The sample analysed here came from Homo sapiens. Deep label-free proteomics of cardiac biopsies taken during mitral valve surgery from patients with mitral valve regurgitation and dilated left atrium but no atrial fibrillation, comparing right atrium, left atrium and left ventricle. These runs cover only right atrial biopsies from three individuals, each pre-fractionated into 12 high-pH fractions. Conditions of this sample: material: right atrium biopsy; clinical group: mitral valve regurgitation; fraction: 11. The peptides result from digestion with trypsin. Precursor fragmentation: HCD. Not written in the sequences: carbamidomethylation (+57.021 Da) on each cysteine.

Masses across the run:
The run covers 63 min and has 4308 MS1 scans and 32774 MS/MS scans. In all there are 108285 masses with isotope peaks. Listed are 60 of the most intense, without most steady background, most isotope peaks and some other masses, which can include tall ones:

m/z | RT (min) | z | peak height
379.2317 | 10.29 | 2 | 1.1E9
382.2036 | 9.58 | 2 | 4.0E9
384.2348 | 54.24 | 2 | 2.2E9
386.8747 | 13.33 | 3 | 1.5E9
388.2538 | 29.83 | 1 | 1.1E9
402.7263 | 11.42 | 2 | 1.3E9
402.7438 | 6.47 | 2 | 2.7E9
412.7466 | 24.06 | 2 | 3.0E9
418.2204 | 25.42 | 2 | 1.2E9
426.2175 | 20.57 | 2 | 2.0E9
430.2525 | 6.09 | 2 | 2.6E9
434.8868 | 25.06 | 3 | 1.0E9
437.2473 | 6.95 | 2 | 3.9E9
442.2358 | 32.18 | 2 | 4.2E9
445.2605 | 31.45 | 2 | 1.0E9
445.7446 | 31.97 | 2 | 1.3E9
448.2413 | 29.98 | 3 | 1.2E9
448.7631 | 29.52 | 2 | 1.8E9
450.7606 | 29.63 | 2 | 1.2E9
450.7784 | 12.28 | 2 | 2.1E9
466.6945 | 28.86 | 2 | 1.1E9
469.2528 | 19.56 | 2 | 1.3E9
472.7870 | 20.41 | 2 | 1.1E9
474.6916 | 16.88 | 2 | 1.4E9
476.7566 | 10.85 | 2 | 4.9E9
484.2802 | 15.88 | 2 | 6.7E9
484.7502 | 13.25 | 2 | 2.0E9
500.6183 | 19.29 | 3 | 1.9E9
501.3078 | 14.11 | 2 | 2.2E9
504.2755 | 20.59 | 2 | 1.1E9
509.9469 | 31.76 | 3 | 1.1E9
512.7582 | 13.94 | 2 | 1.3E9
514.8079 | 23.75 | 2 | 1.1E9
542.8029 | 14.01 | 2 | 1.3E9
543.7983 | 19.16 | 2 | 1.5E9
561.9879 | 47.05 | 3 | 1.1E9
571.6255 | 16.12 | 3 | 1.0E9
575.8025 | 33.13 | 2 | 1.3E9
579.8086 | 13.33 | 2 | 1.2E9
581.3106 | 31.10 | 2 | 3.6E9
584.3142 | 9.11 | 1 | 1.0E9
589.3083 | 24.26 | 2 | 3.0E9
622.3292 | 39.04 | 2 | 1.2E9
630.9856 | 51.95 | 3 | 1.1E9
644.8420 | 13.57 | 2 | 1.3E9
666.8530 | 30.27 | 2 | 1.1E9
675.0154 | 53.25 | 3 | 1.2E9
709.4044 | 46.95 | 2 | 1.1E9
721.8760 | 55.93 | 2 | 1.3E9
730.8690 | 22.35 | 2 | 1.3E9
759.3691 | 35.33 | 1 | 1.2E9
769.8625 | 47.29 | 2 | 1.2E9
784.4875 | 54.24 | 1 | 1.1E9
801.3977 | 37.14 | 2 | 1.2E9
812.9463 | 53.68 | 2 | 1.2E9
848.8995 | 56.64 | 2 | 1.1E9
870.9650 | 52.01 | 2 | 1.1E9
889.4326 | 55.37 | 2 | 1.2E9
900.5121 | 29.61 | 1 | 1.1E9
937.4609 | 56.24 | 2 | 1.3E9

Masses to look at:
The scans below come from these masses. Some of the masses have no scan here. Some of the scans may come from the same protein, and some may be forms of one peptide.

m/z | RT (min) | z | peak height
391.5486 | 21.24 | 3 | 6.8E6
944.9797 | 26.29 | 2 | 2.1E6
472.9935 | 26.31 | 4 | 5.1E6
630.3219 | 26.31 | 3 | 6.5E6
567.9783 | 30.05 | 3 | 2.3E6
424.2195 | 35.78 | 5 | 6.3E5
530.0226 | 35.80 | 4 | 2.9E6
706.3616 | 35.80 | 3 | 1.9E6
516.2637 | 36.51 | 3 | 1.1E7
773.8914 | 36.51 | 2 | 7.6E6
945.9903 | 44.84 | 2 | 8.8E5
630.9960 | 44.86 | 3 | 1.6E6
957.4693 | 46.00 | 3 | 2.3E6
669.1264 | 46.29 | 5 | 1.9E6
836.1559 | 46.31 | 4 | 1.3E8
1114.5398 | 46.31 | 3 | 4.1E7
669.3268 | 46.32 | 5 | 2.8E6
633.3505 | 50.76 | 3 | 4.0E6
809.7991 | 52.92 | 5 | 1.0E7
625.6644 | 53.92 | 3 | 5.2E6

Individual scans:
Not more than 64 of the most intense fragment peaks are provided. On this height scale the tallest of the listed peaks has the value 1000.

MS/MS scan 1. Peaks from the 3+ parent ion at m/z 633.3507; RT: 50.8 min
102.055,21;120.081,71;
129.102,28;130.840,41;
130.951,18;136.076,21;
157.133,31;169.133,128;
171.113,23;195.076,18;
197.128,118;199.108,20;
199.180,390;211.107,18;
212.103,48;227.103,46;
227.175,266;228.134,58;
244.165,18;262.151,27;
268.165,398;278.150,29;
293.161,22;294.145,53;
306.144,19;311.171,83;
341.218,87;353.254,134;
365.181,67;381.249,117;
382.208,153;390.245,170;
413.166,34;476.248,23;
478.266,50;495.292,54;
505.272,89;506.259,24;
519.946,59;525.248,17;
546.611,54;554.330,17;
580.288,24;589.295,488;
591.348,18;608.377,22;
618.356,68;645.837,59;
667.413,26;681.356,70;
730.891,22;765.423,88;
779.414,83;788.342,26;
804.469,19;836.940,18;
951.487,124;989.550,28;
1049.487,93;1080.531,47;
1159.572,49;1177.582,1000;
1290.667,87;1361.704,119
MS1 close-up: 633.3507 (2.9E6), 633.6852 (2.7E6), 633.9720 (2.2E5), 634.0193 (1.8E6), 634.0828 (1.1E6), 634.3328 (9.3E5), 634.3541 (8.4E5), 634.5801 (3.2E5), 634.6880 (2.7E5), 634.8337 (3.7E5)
Likeliest peptide: ILNPVAIPEGQ(+0.98)FIDSRK (fairly confident)
Annotation: 102.055 is immonium E; 120.081 is immonium F; 129.102 is y1-H2O; 169.133 is int PV-CO; 171.113 is int VA; 197.128 is int PV; 199.108 is int PE-CO; 199.180 is a2; 212.103 is int NP; 227.103 is int PE; 227.175 is b2; 228.134 is int LN; 268.165 is int PVA; 311.171 is int NPV; 341.218 is b3; 381.249 is int PVAI; 382.208 is int NPVA; 390.245 is y3; 413.166 is int PEGQ(+0.98); 476.248 is y8²⁺; 505.272 is y4; 519.946 is y14³⁺; 580.288 is y10-H2O²⁺; 589.295 is y10²⁺; 591.348 is b6-NH3; 608.377 is b6; 618.356 is y5; 645.837 is y11²⁺; 681.356 is y12²⁺; 730.891 is y13²⁺; 765.423 is y6; 779.414 is y14²⁺; 951.487 is y8; 1080.531 is y9; 1159.572 is y10-H2O; 1177.582 is y10; 1290.667 is y11; 1361.704 is y12

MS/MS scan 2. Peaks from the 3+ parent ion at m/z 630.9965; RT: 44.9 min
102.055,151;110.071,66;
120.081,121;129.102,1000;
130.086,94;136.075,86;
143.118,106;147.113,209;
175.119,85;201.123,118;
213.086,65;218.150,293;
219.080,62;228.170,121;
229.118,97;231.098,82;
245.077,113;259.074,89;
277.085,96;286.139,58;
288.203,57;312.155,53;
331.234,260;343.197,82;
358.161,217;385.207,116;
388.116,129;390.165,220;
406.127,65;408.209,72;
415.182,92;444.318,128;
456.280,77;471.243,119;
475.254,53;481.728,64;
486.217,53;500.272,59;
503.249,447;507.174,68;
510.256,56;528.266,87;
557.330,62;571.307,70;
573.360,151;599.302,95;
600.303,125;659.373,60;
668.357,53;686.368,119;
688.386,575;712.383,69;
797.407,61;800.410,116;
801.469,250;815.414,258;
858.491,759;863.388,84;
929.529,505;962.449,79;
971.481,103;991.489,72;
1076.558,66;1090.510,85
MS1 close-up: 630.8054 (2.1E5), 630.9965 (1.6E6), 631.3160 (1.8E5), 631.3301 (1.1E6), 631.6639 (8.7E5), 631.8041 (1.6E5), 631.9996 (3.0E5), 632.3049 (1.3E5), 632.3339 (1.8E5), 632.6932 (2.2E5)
Likeliest peptide: VKN(+0.98)LTEEM(+15.99)AGLDEIIAK (confident)
Annotation: 102.055 is immonium E; 129.102 is y1-H2O; 130.086 is y1-NH3; 147.113 is y1; 201.123 is y2-NH3; 213.086 is int TE-H2O; 218.150 is y2; 219.080 is int M(+15.99)A; 228.170 is b2; 229.118 is int N(+0.98)L; 231.098 is int TE; 245.077 is int DE; 259.074 is int EM(+15.99)-H2O; 277.085 is int EM(+15.99); 286.139 is int GLD; 331.234 is y3; 343.197 is b3; 358.161 is int LDE; 388.116 is int EEM(+15.99)-H2O; 406.127 is int EEM(+15.99); 408.209 is b7²⁺; 415.182 is int GLDE; 444.318 is y4; 456.280 is b4; 471.243 is int LDEI; 481.728 is b8²⁺; 507.174 is int TEEM(+15.99); 557.330 is b5; 573.360 is y5; 668.357 is b6-H2O; 686.368 is b6; 688.386 is y6; 797.407 is b7-H2O; 801.469 is y7; 815.414 is b7; 858.491 is y8; 929.529 is y9; 962.449 is b8; 1076.558 is y10; 1090.510 is b10

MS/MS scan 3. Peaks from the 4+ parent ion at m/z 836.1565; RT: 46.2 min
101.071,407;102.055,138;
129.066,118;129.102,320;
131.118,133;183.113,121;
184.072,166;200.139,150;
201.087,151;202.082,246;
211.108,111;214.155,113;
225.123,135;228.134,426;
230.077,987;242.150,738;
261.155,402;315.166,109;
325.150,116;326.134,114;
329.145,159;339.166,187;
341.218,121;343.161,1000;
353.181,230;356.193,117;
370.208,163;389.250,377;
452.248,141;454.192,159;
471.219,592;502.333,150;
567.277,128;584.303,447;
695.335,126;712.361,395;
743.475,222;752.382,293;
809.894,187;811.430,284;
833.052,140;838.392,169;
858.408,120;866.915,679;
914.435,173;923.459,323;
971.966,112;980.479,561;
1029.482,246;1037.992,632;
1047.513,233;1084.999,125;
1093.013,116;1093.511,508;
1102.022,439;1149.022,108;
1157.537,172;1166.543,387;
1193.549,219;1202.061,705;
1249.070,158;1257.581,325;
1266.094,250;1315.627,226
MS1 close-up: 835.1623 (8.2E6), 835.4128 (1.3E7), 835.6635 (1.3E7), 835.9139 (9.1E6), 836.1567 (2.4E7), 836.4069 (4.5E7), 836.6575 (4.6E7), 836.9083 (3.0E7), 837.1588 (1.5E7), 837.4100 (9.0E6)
Likeliest peptide: NDLQLQVQAEQDNLNDAEERCDQLIKNK (confident)
Annotation: 101.071 is immonium Q; 102.055 is immonium E; 129.102 is y1-H2O; 200.139 is int QV-CO; 201.087 is int AE; 202.082 is a2; 214.155 is int LQ-CO; 228.134 is int QV; 230.077 is b2; 242.150 is int LQ; 261.155 is y2; 315.166 is a3; 325.150 is b3-H2O; 326.134 is b3-NH3; 329.145 is int QAE; 341.218 is int LQV; 343.161 is b3; 356.193 is int QVQ; 370.208 is int QLQ; 389.250 is y3; 454.192 is b4-NH3; 471.219 is b4; 502.333 is y4; 567.277 is b5-NH3; 584.303 is b5; 695.335 is b6-NH3; 712.361 is b6; 743.475 is y6; 752.382 is y12²⁺; 809.894 is y13²⁺; 811.430 is b7; 858.408 is y14-NH3²⁺; 866.915 is y14²⁺; 923.459 is y15²⁺; 971.966 is y16-NH3²⁺; 980.479 is y16²⁺; 1029.482 is y17-NH3²⁺; 1037.992 is y17²⁺; 1093.013 is y18-H2O²⁺; 1093.511 is y18-NH3²⁺; 1102.022 is y18²⁺; 1157.537 is y19-H2O²⁺; 1166.543 is y19²⁺; 1193.549 is y20-NH3²⁺; 1202.061 is y20²⁺; 1257.581 is y21-NH3²⁺; 1266.094 is y21²⁺; 1315.627 is y22²⁺

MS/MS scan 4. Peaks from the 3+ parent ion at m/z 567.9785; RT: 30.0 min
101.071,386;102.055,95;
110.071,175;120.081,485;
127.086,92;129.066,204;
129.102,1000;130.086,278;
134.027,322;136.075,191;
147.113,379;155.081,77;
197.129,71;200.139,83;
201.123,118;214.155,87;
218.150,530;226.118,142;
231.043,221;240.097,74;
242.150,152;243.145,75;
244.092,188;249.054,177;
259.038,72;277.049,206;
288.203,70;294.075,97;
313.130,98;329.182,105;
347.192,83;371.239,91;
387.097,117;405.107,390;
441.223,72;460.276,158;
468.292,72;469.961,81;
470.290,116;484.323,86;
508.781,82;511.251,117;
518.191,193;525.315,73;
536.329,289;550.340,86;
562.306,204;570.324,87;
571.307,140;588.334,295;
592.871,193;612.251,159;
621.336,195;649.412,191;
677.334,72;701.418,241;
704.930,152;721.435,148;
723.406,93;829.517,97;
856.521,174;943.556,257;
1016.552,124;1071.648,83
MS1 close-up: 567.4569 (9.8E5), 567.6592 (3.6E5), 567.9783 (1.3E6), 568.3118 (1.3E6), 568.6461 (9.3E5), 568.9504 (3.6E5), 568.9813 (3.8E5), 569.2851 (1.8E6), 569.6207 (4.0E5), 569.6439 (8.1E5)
Likeliest peptide: CDQ(+0.98)LIKNKIQLEAK (leaning)
Annotation: 101.071 is immonium Q; 102.055 is immonium E; 129.102 is y1-H2O; 130.086 is y1-NH3; 147.113 is y1; 200.139 is y2-H2O; 201.123 is y2-NH3; 214.155 is int IQ-CO; 218.150 is y2; 242.150 is int IQ; 243.145 is int KN; 329.182 is y3-H2O; 347.192 is y3; 371.239 is int KNK; 387.097 is b3-H2O; 405.107 is b3; 460.276 is y4; 484.323 is int IKNK; 518.191 is b4; 536.329 is y9²⁺; 562.306 is p-NH3³⁺; 570.324 is y5-H2O; 571.307 is y5-NH3; 588.334 is y5; 592.871 is y10²⁺; 649.412 is y11²⁺; 701.418 is y6; 704.930 is y12-H2O²⁺; 829.517 is y7; 943.556 is y8; 1071.648 is y9

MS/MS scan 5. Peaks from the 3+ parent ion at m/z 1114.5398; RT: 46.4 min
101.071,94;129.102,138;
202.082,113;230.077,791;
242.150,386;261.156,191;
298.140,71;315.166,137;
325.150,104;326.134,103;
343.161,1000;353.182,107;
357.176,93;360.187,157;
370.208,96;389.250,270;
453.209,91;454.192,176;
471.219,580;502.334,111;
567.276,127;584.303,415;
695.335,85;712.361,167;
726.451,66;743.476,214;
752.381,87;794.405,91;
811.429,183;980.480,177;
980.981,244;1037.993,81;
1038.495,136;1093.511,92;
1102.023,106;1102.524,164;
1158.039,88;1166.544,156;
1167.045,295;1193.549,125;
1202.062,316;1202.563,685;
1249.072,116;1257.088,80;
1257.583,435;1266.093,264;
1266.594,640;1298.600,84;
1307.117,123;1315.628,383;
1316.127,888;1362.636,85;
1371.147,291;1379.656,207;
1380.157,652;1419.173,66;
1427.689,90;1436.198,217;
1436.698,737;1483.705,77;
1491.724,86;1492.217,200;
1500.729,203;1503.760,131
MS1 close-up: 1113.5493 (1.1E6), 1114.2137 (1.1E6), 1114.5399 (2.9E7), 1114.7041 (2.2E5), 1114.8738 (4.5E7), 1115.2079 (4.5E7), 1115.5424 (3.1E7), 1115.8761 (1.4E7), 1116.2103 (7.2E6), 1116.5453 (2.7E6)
The same neutral mass as scan 3, at another charge and at about the same time. The peaks in common include that scan's y12²⁺, y16²⁺, y17²⁺, y18²⁺, y19²⁺, y20²⁺, y21²⁺ and y22²⁺.
Likeliest peptide: NDLQLQVQAEQDNLNDAEERCDQLIKNK (confident)
Annotation: 101.071 is immonium Q; 129.102 is y1-H2O; 202.082 is a2; 230.077 is b2; 242.150 is int LQ; 261.156 is y2; 315.166 is a3; 325.150 is b3-H2O; 326.134 is b3-NH3; 343.161 is b3; 357.176 is int DLQ; 370.208 is int QLQ; 389.250 is y3; 453.209 is b4-H2O; 454.192 is b4-NH3; 471.219 is b4; 502.334 is y4; 567.276 is b5-NH3; 584.303 is b5; 695.335 is b6-NH3; 712.361 is b6; 726.451 is y6-NH3; 743.476 is y6; 752.381 is y12²⁺; 794.405 is b7-NH3; 811.429 is b7; 980.480 is y16²⁺; 980.981 is y16²⁺+i; 1037.993 is y17²⁺; 1038.495 is y17²⁺+i; 1093.511 is y18-NH3²⁺; 1102.023 is y18²⁺; 1102.524 is y18²⁺+i; 1158.039 is y19-NH3²⁺; 1166.544 is y19²⁺; 1167.045 is y19²⁺+i; 1193.549 is y20-NH3²⁺; 1202.062 is y20²⁺; 1202.563 is y20²⁺+i; 1257.088 is y21-H2O²⁺; 1257.583 is y21-NH3²⁺; 1266.093 is y21²⁺; 1266.594 is y21²⁺+i; 1307.117 is y22-NH3²⁺; 1315.628 is y22²⁺; 1316.127 is y22²⁺+i; 1371.147 is y23-NH3²⁺; 1379.656 is y23²⁺; 1380.157 is y23²⁺+i; 1427.689 is y24-NH3²⁺; 1436.198 is y24²⁺; 1491.724 is y25-NH3²⁺; 1492.217 is y25-NH3²⁺+i; 1503.760 is y12

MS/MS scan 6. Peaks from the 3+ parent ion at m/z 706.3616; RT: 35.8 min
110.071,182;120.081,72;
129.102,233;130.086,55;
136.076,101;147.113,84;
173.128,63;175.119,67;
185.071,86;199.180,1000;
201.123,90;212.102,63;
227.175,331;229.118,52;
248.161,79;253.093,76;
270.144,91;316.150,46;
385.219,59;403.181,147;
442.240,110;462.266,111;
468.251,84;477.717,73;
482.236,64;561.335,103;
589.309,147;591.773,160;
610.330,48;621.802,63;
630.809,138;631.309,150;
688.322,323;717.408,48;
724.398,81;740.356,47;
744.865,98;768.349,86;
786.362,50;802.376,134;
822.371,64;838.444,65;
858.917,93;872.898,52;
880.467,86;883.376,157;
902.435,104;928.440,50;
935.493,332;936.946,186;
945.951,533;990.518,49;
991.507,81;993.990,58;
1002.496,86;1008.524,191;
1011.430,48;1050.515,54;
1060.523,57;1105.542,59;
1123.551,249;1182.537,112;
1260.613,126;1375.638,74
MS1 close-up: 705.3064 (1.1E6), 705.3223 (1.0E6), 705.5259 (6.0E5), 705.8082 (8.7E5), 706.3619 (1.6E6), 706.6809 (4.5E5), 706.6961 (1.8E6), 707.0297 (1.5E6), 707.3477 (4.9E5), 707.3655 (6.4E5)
Likeliest peptide: LLSSLDIDHN(+0.98)QYKFGHTK (confident)
Annotation: 110.071 is immonium H; 120.081 is immonium F; 129.102 is y1-H2O; 130.086 is y1-NH3; 136.076 is immonium Y; 147.113 is y1; 173.128 is int LS-CO; 199.180 is a2; 201.123 is int LS; 227.175 is b2; 229.118 is int LD; 248.161 is y2; 253.093 is int DH; 316.150 is int SLD; 385.219 is y3; 403.181 is int SSLD; 442.240 is y4; 589.309 is y5; 621.802 is y10-H2O²⁺; 630.809 is y10²⁺; 631.309 is y10²⁺+i; 688.322 is y11²⁺; 717.408 is y6; 744.865 is y12²⁺; 802.376 is y13²⁺; 858.917 is y14²⁺; 880.467 is y7; 902.435 is y15²⁺; 936.946 is y16-H2O²⁺; 945.951 is y16²⁺; 990.518 is y8-H2O; 991.507 is y8-NH3; 1002.496 is y17²⁺; 1008.524 is y8; 1105.542 is y9-H2O; 1123.551 is y9; 1260.613 is y10; 1375.638 is y11

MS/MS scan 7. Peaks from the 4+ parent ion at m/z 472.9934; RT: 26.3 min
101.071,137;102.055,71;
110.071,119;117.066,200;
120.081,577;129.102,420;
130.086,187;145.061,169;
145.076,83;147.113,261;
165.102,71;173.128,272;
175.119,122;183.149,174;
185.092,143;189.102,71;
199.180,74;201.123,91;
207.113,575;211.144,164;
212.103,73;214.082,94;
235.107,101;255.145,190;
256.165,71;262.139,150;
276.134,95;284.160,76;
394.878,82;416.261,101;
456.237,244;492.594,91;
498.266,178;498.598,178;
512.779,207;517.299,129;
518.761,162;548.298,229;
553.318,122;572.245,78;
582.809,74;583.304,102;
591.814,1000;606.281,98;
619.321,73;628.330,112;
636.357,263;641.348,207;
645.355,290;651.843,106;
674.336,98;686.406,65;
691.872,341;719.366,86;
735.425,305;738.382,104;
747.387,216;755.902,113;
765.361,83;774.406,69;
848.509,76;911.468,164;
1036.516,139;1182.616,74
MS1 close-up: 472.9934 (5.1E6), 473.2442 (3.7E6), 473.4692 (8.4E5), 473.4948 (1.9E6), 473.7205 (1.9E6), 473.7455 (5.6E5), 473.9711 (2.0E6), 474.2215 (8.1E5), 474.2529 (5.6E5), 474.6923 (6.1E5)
Likeliest peptide: GSSFQTVSALHRENLN(+0.98)K (fairly confident)
Annotation: 101.071 is immonium Q; 102.055 is immonium E; 110.071 is immonium H; 117.066 is a2; 120.081 is immonium F; 129.102 is y1-H2O; 130.086 is y1-NH3; 145.061 is b2; 147.113 is y1; 173.128 is int TV-CO; 201.123 is int TV; 207.113 is int SF-CO; 214.082 is b3-H2O; 235.107 is int SF; 262.139 is y2; 276.134 is int FQ; 394.878 is y10³⁺; 456.237 is y7²⁺; 512.779 is y8²⁺; 548.298 is y9²⁺; 582.809 is y10-H2O²⁺; 583.304 is y10-NH3²⁺; 591.814 is y10²⁺; 641.348 is y11²⁺; 691.872 is y12²⁺; 747.387 is y13-NH3²⁺; 755.902 is y13²⁺; 774.406 is y6; 911.468 is y7; 1182.616 is y10

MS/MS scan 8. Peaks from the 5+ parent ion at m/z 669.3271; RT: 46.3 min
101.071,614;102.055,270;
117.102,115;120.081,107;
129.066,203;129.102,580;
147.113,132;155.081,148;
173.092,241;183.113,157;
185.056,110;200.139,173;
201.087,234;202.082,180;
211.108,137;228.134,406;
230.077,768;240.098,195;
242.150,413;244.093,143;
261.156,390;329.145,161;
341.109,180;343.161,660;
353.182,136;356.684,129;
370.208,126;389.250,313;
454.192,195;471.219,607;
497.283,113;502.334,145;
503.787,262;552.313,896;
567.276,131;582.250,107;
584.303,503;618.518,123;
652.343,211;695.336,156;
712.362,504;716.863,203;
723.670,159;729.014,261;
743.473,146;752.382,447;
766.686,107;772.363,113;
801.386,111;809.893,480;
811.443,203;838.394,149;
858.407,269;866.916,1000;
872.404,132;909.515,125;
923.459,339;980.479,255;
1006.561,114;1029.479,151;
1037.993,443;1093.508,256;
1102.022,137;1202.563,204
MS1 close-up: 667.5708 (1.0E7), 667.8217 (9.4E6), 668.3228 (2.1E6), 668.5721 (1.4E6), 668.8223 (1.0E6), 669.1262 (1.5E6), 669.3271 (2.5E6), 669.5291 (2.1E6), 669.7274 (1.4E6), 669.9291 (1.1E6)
Likeliest peptide: NDLQLQVQAEQDNLNDAEERCDQLIKNK as its M+1 isotope (confident)
Annotation: 101.071 is immonium Q; 102.055 is immonium E; 129.102 is y1-H2O; 147.113 is y1; 173.092 is int AE-CO; 200.139 is int QV-CO; 201.087 is int AE; 202.082 is a2; 228.134 is int QV; 230.077 is b2; 242.150 is int LQ; 244.093 is int QD; 261.156 is y2; 329.145 is int QAE; 343.161 is b3; 370.208 is int QLQ; 389.250 is y3; 454.192 is b4-NH3; 471.219 is b4; 502.334 is y4; 567.276 is b5-NH3; 584.303 is b5; 652.343 is y10²⁺; 695.336 is b6-NH3; 712.362 is b6; 716.863 is y11²⁺; 743.473 is y6; 752.382 is y12²⁺; 801.386 is y13-NH3²⁺; 809.893 is y13²⁺; 858.407 is y14-NH3²⁺; 866.916 is y14²⁺; 923.459 is y15²⁺; 980.479 is y16²⁺; 1029.479 is y17-NH3²⁺; 1037.993 is y17²⁺; 1093.508 is y18-NH3²⁺; 1102.022 is y18²⁺

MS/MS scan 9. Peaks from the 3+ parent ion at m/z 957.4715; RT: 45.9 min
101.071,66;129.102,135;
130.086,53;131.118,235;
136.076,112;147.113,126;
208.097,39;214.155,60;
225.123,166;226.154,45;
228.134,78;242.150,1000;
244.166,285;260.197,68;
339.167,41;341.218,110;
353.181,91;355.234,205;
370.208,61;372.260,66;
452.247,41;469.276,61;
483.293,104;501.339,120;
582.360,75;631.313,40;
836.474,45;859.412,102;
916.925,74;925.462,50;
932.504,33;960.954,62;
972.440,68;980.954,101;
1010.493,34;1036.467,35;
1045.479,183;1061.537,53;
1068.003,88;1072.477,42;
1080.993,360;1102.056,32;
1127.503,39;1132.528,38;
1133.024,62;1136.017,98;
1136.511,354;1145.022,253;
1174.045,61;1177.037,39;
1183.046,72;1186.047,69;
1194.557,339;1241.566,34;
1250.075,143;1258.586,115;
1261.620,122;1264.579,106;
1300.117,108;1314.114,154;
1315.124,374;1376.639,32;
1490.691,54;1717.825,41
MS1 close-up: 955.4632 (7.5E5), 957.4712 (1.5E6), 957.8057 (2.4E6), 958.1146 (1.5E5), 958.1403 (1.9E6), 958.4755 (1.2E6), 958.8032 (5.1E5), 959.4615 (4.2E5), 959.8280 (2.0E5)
Likeliest peptide: LQLQVQAEQDNLNDAEERCDQLIK (confident)
Annotation: 101.071 is immonium Q; 129.102 is y1-H2O; 130.086 is y1-NH3; 147.113 is y1; 214.155 is a2; 225.123 is b2-NH3; 228.134 is int QV; 242.150 is b2; 260.197 is y2; 341.218 is int LQV; 355.234 is b3; 370.208 is int QLQ; 469.276 is int QLQV; 483.293 is b4; 501.339 is y4; 582.360 is b5; 631.313 is y10²⁺; 859.412 is y14²⁺; 916.925 is y15²⁺; 932.504 is y7; 972.440 is y16-NH3²⁺; 980.954 is y16²⁺; 1036.467 is y17-H2O²⁺; 1045.479 is y17²⁺; 1061.537 is y8; 1072.477 is y18-NH3²⁺; 1080.993 is y18²⁺; 1136.017 is y19-H2O²⁺; 1136.511 is y19-NH3²⁺; 1145.022 is y19²⁺; 1186.047 is y20-NH3²⁺; 1194.557 is y20²⁺; 1250.075 is y21-NH3²⁺; 1258.586 is y21²⁺; 1261.620 is y10; 1315.124 is y22²⁺; 1376.639 is y11; 1490.691 is y12; 1717.825 is y14

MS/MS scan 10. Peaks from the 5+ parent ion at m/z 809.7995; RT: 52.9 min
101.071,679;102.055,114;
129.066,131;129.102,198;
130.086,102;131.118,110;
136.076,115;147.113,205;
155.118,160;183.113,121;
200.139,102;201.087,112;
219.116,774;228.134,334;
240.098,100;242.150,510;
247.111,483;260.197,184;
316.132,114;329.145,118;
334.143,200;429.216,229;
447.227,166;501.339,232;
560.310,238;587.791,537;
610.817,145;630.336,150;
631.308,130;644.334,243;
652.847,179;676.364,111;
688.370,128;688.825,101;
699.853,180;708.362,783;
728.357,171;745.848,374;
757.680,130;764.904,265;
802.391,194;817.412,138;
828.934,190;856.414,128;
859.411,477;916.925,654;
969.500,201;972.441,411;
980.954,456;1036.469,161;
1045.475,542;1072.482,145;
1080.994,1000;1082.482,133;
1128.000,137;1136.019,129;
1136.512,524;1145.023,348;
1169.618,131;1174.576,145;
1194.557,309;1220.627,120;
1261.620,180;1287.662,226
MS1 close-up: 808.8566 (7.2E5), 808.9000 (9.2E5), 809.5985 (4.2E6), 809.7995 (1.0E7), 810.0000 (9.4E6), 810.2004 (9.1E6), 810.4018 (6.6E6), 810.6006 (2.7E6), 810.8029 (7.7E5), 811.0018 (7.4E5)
Likeliest peptide: M(+15.99)VSLLQEKNDLQLQVQAEQDNLNDAEERCDQLIK as its M+1 isotope (confident)
Annotation: 101.071 is immonium Q; 102.055 is immonium E; 129.102 is y1-H2O; 130.086 is y1-NH3; 147.113 is y1; 183.113 is b2-CH4SO; 200.139 is int QV-CO; 201.087 is int AE; 219.116 is a2; 228.134 is int QV; 242.150 is int LQ; 247.111 is b2; 260.197 is y2; 316.132 is b3-H2O; 329.145 is int QAE; 334.143 is b3; 429.216 is b4-H2O; 447.227 is b4; 501.339 is y4; 560.310 is b5; 587.791 is b10²⁺; 631.308 is y10²⁺; 644.334 is b11²⁺; 688.370 is b6; 688.825 is y11²⁺; 699.853 is b12-NH3²⁺; 708.362 is b12²⁺; 745.848 is y12²⁺; 764.904 is b13²⁺; 802.391 is y13²⁺; 817.412 is b7; 828.934 is b14²⁺; 859.411 is y14²⁺; 916.925 is y15²⁺; 969.500 is b17-NH3²⁺; 972.441 is y16-NH3²⁺; 980.954 is y16²⁺; 1036.469 is y17-H2O²⁺; 1045.475 is y17²⁺; 1072.482 is y18-NH3²⁺; 1080.994 is y18²⁺; 1136.019 is y19-H2O²⁺; 1136.512 is y19-NH3²⁺; 1145.023 is y19²⁺; 1174.576 is b10; 1194.557 is y20²⁺; 1261.620 is y10; 1287.662 is b11

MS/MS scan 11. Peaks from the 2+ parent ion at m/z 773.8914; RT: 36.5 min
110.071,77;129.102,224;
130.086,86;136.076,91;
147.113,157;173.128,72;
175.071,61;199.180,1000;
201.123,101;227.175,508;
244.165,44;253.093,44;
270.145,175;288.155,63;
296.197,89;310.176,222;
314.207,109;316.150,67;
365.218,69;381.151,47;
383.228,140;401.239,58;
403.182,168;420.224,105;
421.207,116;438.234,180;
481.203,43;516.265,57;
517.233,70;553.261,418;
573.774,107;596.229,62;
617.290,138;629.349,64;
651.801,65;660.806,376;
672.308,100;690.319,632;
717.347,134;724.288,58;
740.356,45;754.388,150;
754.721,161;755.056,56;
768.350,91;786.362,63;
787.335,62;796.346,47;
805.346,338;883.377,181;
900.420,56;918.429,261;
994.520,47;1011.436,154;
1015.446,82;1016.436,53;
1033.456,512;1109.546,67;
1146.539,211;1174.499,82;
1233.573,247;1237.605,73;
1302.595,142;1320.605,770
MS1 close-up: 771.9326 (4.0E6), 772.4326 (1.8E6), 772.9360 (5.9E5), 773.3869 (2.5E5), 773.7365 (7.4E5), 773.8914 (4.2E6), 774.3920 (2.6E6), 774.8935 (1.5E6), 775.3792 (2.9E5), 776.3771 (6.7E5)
Relative to scan 6, this peptide measures about 570.29 Da lighter. The peaks in common include scan 6's b2 and y1. Moved by the same mass: that scan's y7 to 310.176 (y2 here), y8 to 438.234 (y3 here), y9 to 553.261 (y4 here), y10 to 690.319 (y5 here), y11 to 805.346 (y6 here).
Likeliest peptide: LLSSLDIDHN(+0.98)QYK (confident)
Annotation: 110.071 is immonium H; 129.102 is y1-H2O; 130.086 is y1-NH3; 136.076 is immonium Y; 147.113 is y1; 173.128 is int LS-CO; 175.071 is int SS; 199.180 is a2; 201.123 is int LS; 227.175 is b2; 253.093 is int DH; 270.145 is int LSS-H2O; 288.155 is int LSS; 296.197 is b3-H2O; 310.176 is y2; 314.207 is b3; 316.150 is int SLD; 381.151 is int HN(+0.98)Q; 383.228 is b4-H2O; 401.239 is b4; 403.182 is int SSLD; 420.224 is y3-H2O; 421.207 is y3-NH3; 438.234 is y3; 481.203 is int DIDH; 517.233 is y8²⁺; 553.261 is y4; 573.774 is y9²⁺; 617.290 is y10²⁺; 629.349 is b6; 651.801 is y11-H2O²⁺; 660.806 is y11²⁺; 690.319 is y5; 717.347 is y12²⁺; 787.335 is y6-H2O; 805.346 is y6; 900.420 is y7-H2O; 918.429 is y7; 994.520 is b9; 1015.446 is y8-H2O; 1016.436 is y8-NH3; 1033.456 is y8; 1109.546 is b10; 1146.539 is y9; 1233.573 is y10; 1237.605 is b11; 1302.595 is y11-H2O; 1320.605 is y11

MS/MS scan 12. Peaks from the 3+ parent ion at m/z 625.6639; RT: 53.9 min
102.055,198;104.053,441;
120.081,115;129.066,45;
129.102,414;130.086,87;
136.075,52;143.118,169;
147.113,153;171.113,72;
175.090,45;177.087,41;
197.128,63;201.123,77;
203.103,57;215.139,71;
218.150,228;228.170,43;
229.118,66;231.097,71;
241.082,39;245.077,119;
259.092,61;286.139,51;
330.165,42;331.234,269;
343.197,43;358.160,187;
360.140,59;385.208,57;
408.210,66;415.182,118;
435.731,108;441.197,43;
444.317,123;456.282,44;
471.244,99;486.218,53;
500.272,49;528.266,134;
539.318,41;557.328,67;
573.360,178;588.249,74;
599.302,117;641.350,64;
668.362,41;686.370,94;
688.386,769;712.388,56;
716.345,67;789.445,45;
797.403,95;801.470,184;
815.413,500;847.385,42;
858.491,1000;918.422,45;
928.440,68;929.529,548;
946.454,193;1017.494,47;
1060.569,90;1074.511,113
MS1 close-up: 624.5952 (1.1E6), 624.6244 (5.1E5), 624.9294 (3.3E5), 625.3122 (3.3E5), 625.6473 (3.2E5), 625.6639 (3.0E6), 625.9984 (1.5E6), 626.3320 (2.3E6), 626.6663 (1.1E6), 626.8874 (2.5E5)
Against scan 2, this peptide measures about 16.00 Da lighter. Recurring here: that scan's y2, y3, y4, y5, y6, y7, y8 and y9. Shifted by that mass: that scan's b8 to 946.454, b10 to 1074.511, y10 to 1060.569.
Likeliest peptide: VKN(+0.98)LTEEMAGLDEIIAK (confident)
Annotation: 102.055 is immonium E; 104.053 is immonium M; 129.066 is int AG; 129.102 is y1-H2O; 130.086 is y1-NH3; 143.118 is int GL-CO; 147.113 is y1; 171.113 is int GL; 197.128 is int LT-H2O; 201.123 is y2-NH3; 203.103 is int TE-CO; 215.139 is int LT; 218.150 is y2; 228.170 is b2; 229.118 is int N(+0.98)L; 231.097 is int TE; 241.082 is int EE-H2O; 245.077 is int DE; 259.092 is int EE; 286.139 is int GLD; 330.165 is int N(+0.98)LT; 331.234 is y3; 343.197 is b3; 358.160 is int LDE; 360.140 is int TEE; 408.210 is b7²⁺; 415.182 is int GLDE; 444.317 is y4; 456.282 is b4; 471.244 is int LDEI; 539.318 is b5-H2O; 557.328 is b5; 573.360 is y5; 668.362 is b6-H2O; 686.370 is b6; 688.386 is y6; 797.403 is b7-H2O; 801.470 is y7; 815.413 is b7; 858.491 is y8; 928.440 is b8-H2O; 929.529 is y9; 946.454 is b8; 1017.494 is b9; 1060.569 is y10; 1074.511 is b10

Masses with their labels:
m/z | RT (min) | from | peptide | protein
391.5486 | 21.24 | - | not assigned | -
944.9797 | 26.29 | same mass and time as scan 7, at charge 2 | GSSFQTVSALHRENLN(+0.98)K | MYH6 (or a close relative)
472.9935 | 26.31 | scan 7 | GSSFQTVSALHRENLN(+0.98)K | MYH6 (or a close relative)
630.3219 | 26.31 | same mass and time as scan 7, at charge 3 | GSSFQTVSALHRENLN(+0.98)K | MYH6 (or a close relative)
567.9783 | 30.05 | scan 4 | CDQ(+0.98)LIKNKIQLEAK (uncertain) | MYH6 (or a close relative), if the peptide is right
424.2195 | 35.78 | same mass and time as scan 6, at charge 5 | LLSSLDIDHN(+0.98)QYKFGHTK | MYH6 (or a close relative)
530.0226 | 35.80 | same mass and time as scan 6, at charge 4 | LLSSLDIDHN(+0.98)QYKFGHTK | MYH6 (or a close relative)
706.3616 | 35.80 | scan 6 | LLSSLDIDHN(+0.98)QYKFGHTK | MYH6 (or a close relative)
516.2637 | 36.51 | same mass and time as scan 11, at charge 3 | LLSSLDIDHN(+0.98)QYK | MYH6 (or a close relative)
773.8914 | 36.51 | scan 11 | LLSSLDIDHN(+0.98)QYK | MYH6 (or a close relative)
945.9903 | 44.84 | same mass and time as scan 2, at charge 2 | VKN(+0.98)LTEEM(+15.99)AGLDEIIAK | MYH6 (or a close relative)
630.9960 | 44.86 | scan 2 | VKN(+0.98)LTEEM(+15.99)AGLDEIIAK | MYH6 (or a close relative)
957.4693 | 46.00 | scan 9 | LQLQVQAEQDNLNDAEERCDQLIK | MYH6
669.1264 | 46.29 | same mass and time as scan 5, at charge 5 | NDLQLQVQAEQDNLNDAEERCDQLIKNK | MYH6
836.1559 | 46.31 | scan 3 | NDLQLQVQAEQDNLNDAEERCDQLIKNK | MYH6
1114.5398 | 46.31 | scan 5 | NDLQLQVQAEQDNLNDAEERCDQLIKNK | MYH6
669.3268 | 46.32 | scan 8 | NDLQLQVQAEQDNLNDAEERCDQLIKNK as its M+1 isotope | MYH6
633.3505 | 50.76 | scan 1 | ILNPVAIPEGQ(+0.98)FIDSRK | MYH6
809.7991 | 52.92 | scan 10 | M(+15.99)VSLLQEKNDLQLQVQAEQDNLNDAEERCDQLIK as its M+1 isotope | MYH6
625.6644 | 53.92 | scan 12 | VKN(+0.98)LTEEMAGLDEIIAK | MYH6 (or a close relative)

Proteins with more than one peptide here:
- Scans 1, 2, 3, 5, 6, 7, 8, 9, 10, 11 and 12: 8 peptides of Myosin-6 (MYH6, P13533). These scans cover residues 643-659, 726-742, 747-764, 879-914 and 977-993 of its 1939 residues. 4 of the peptides could also come from a close relative. Scan 4 may belong here too.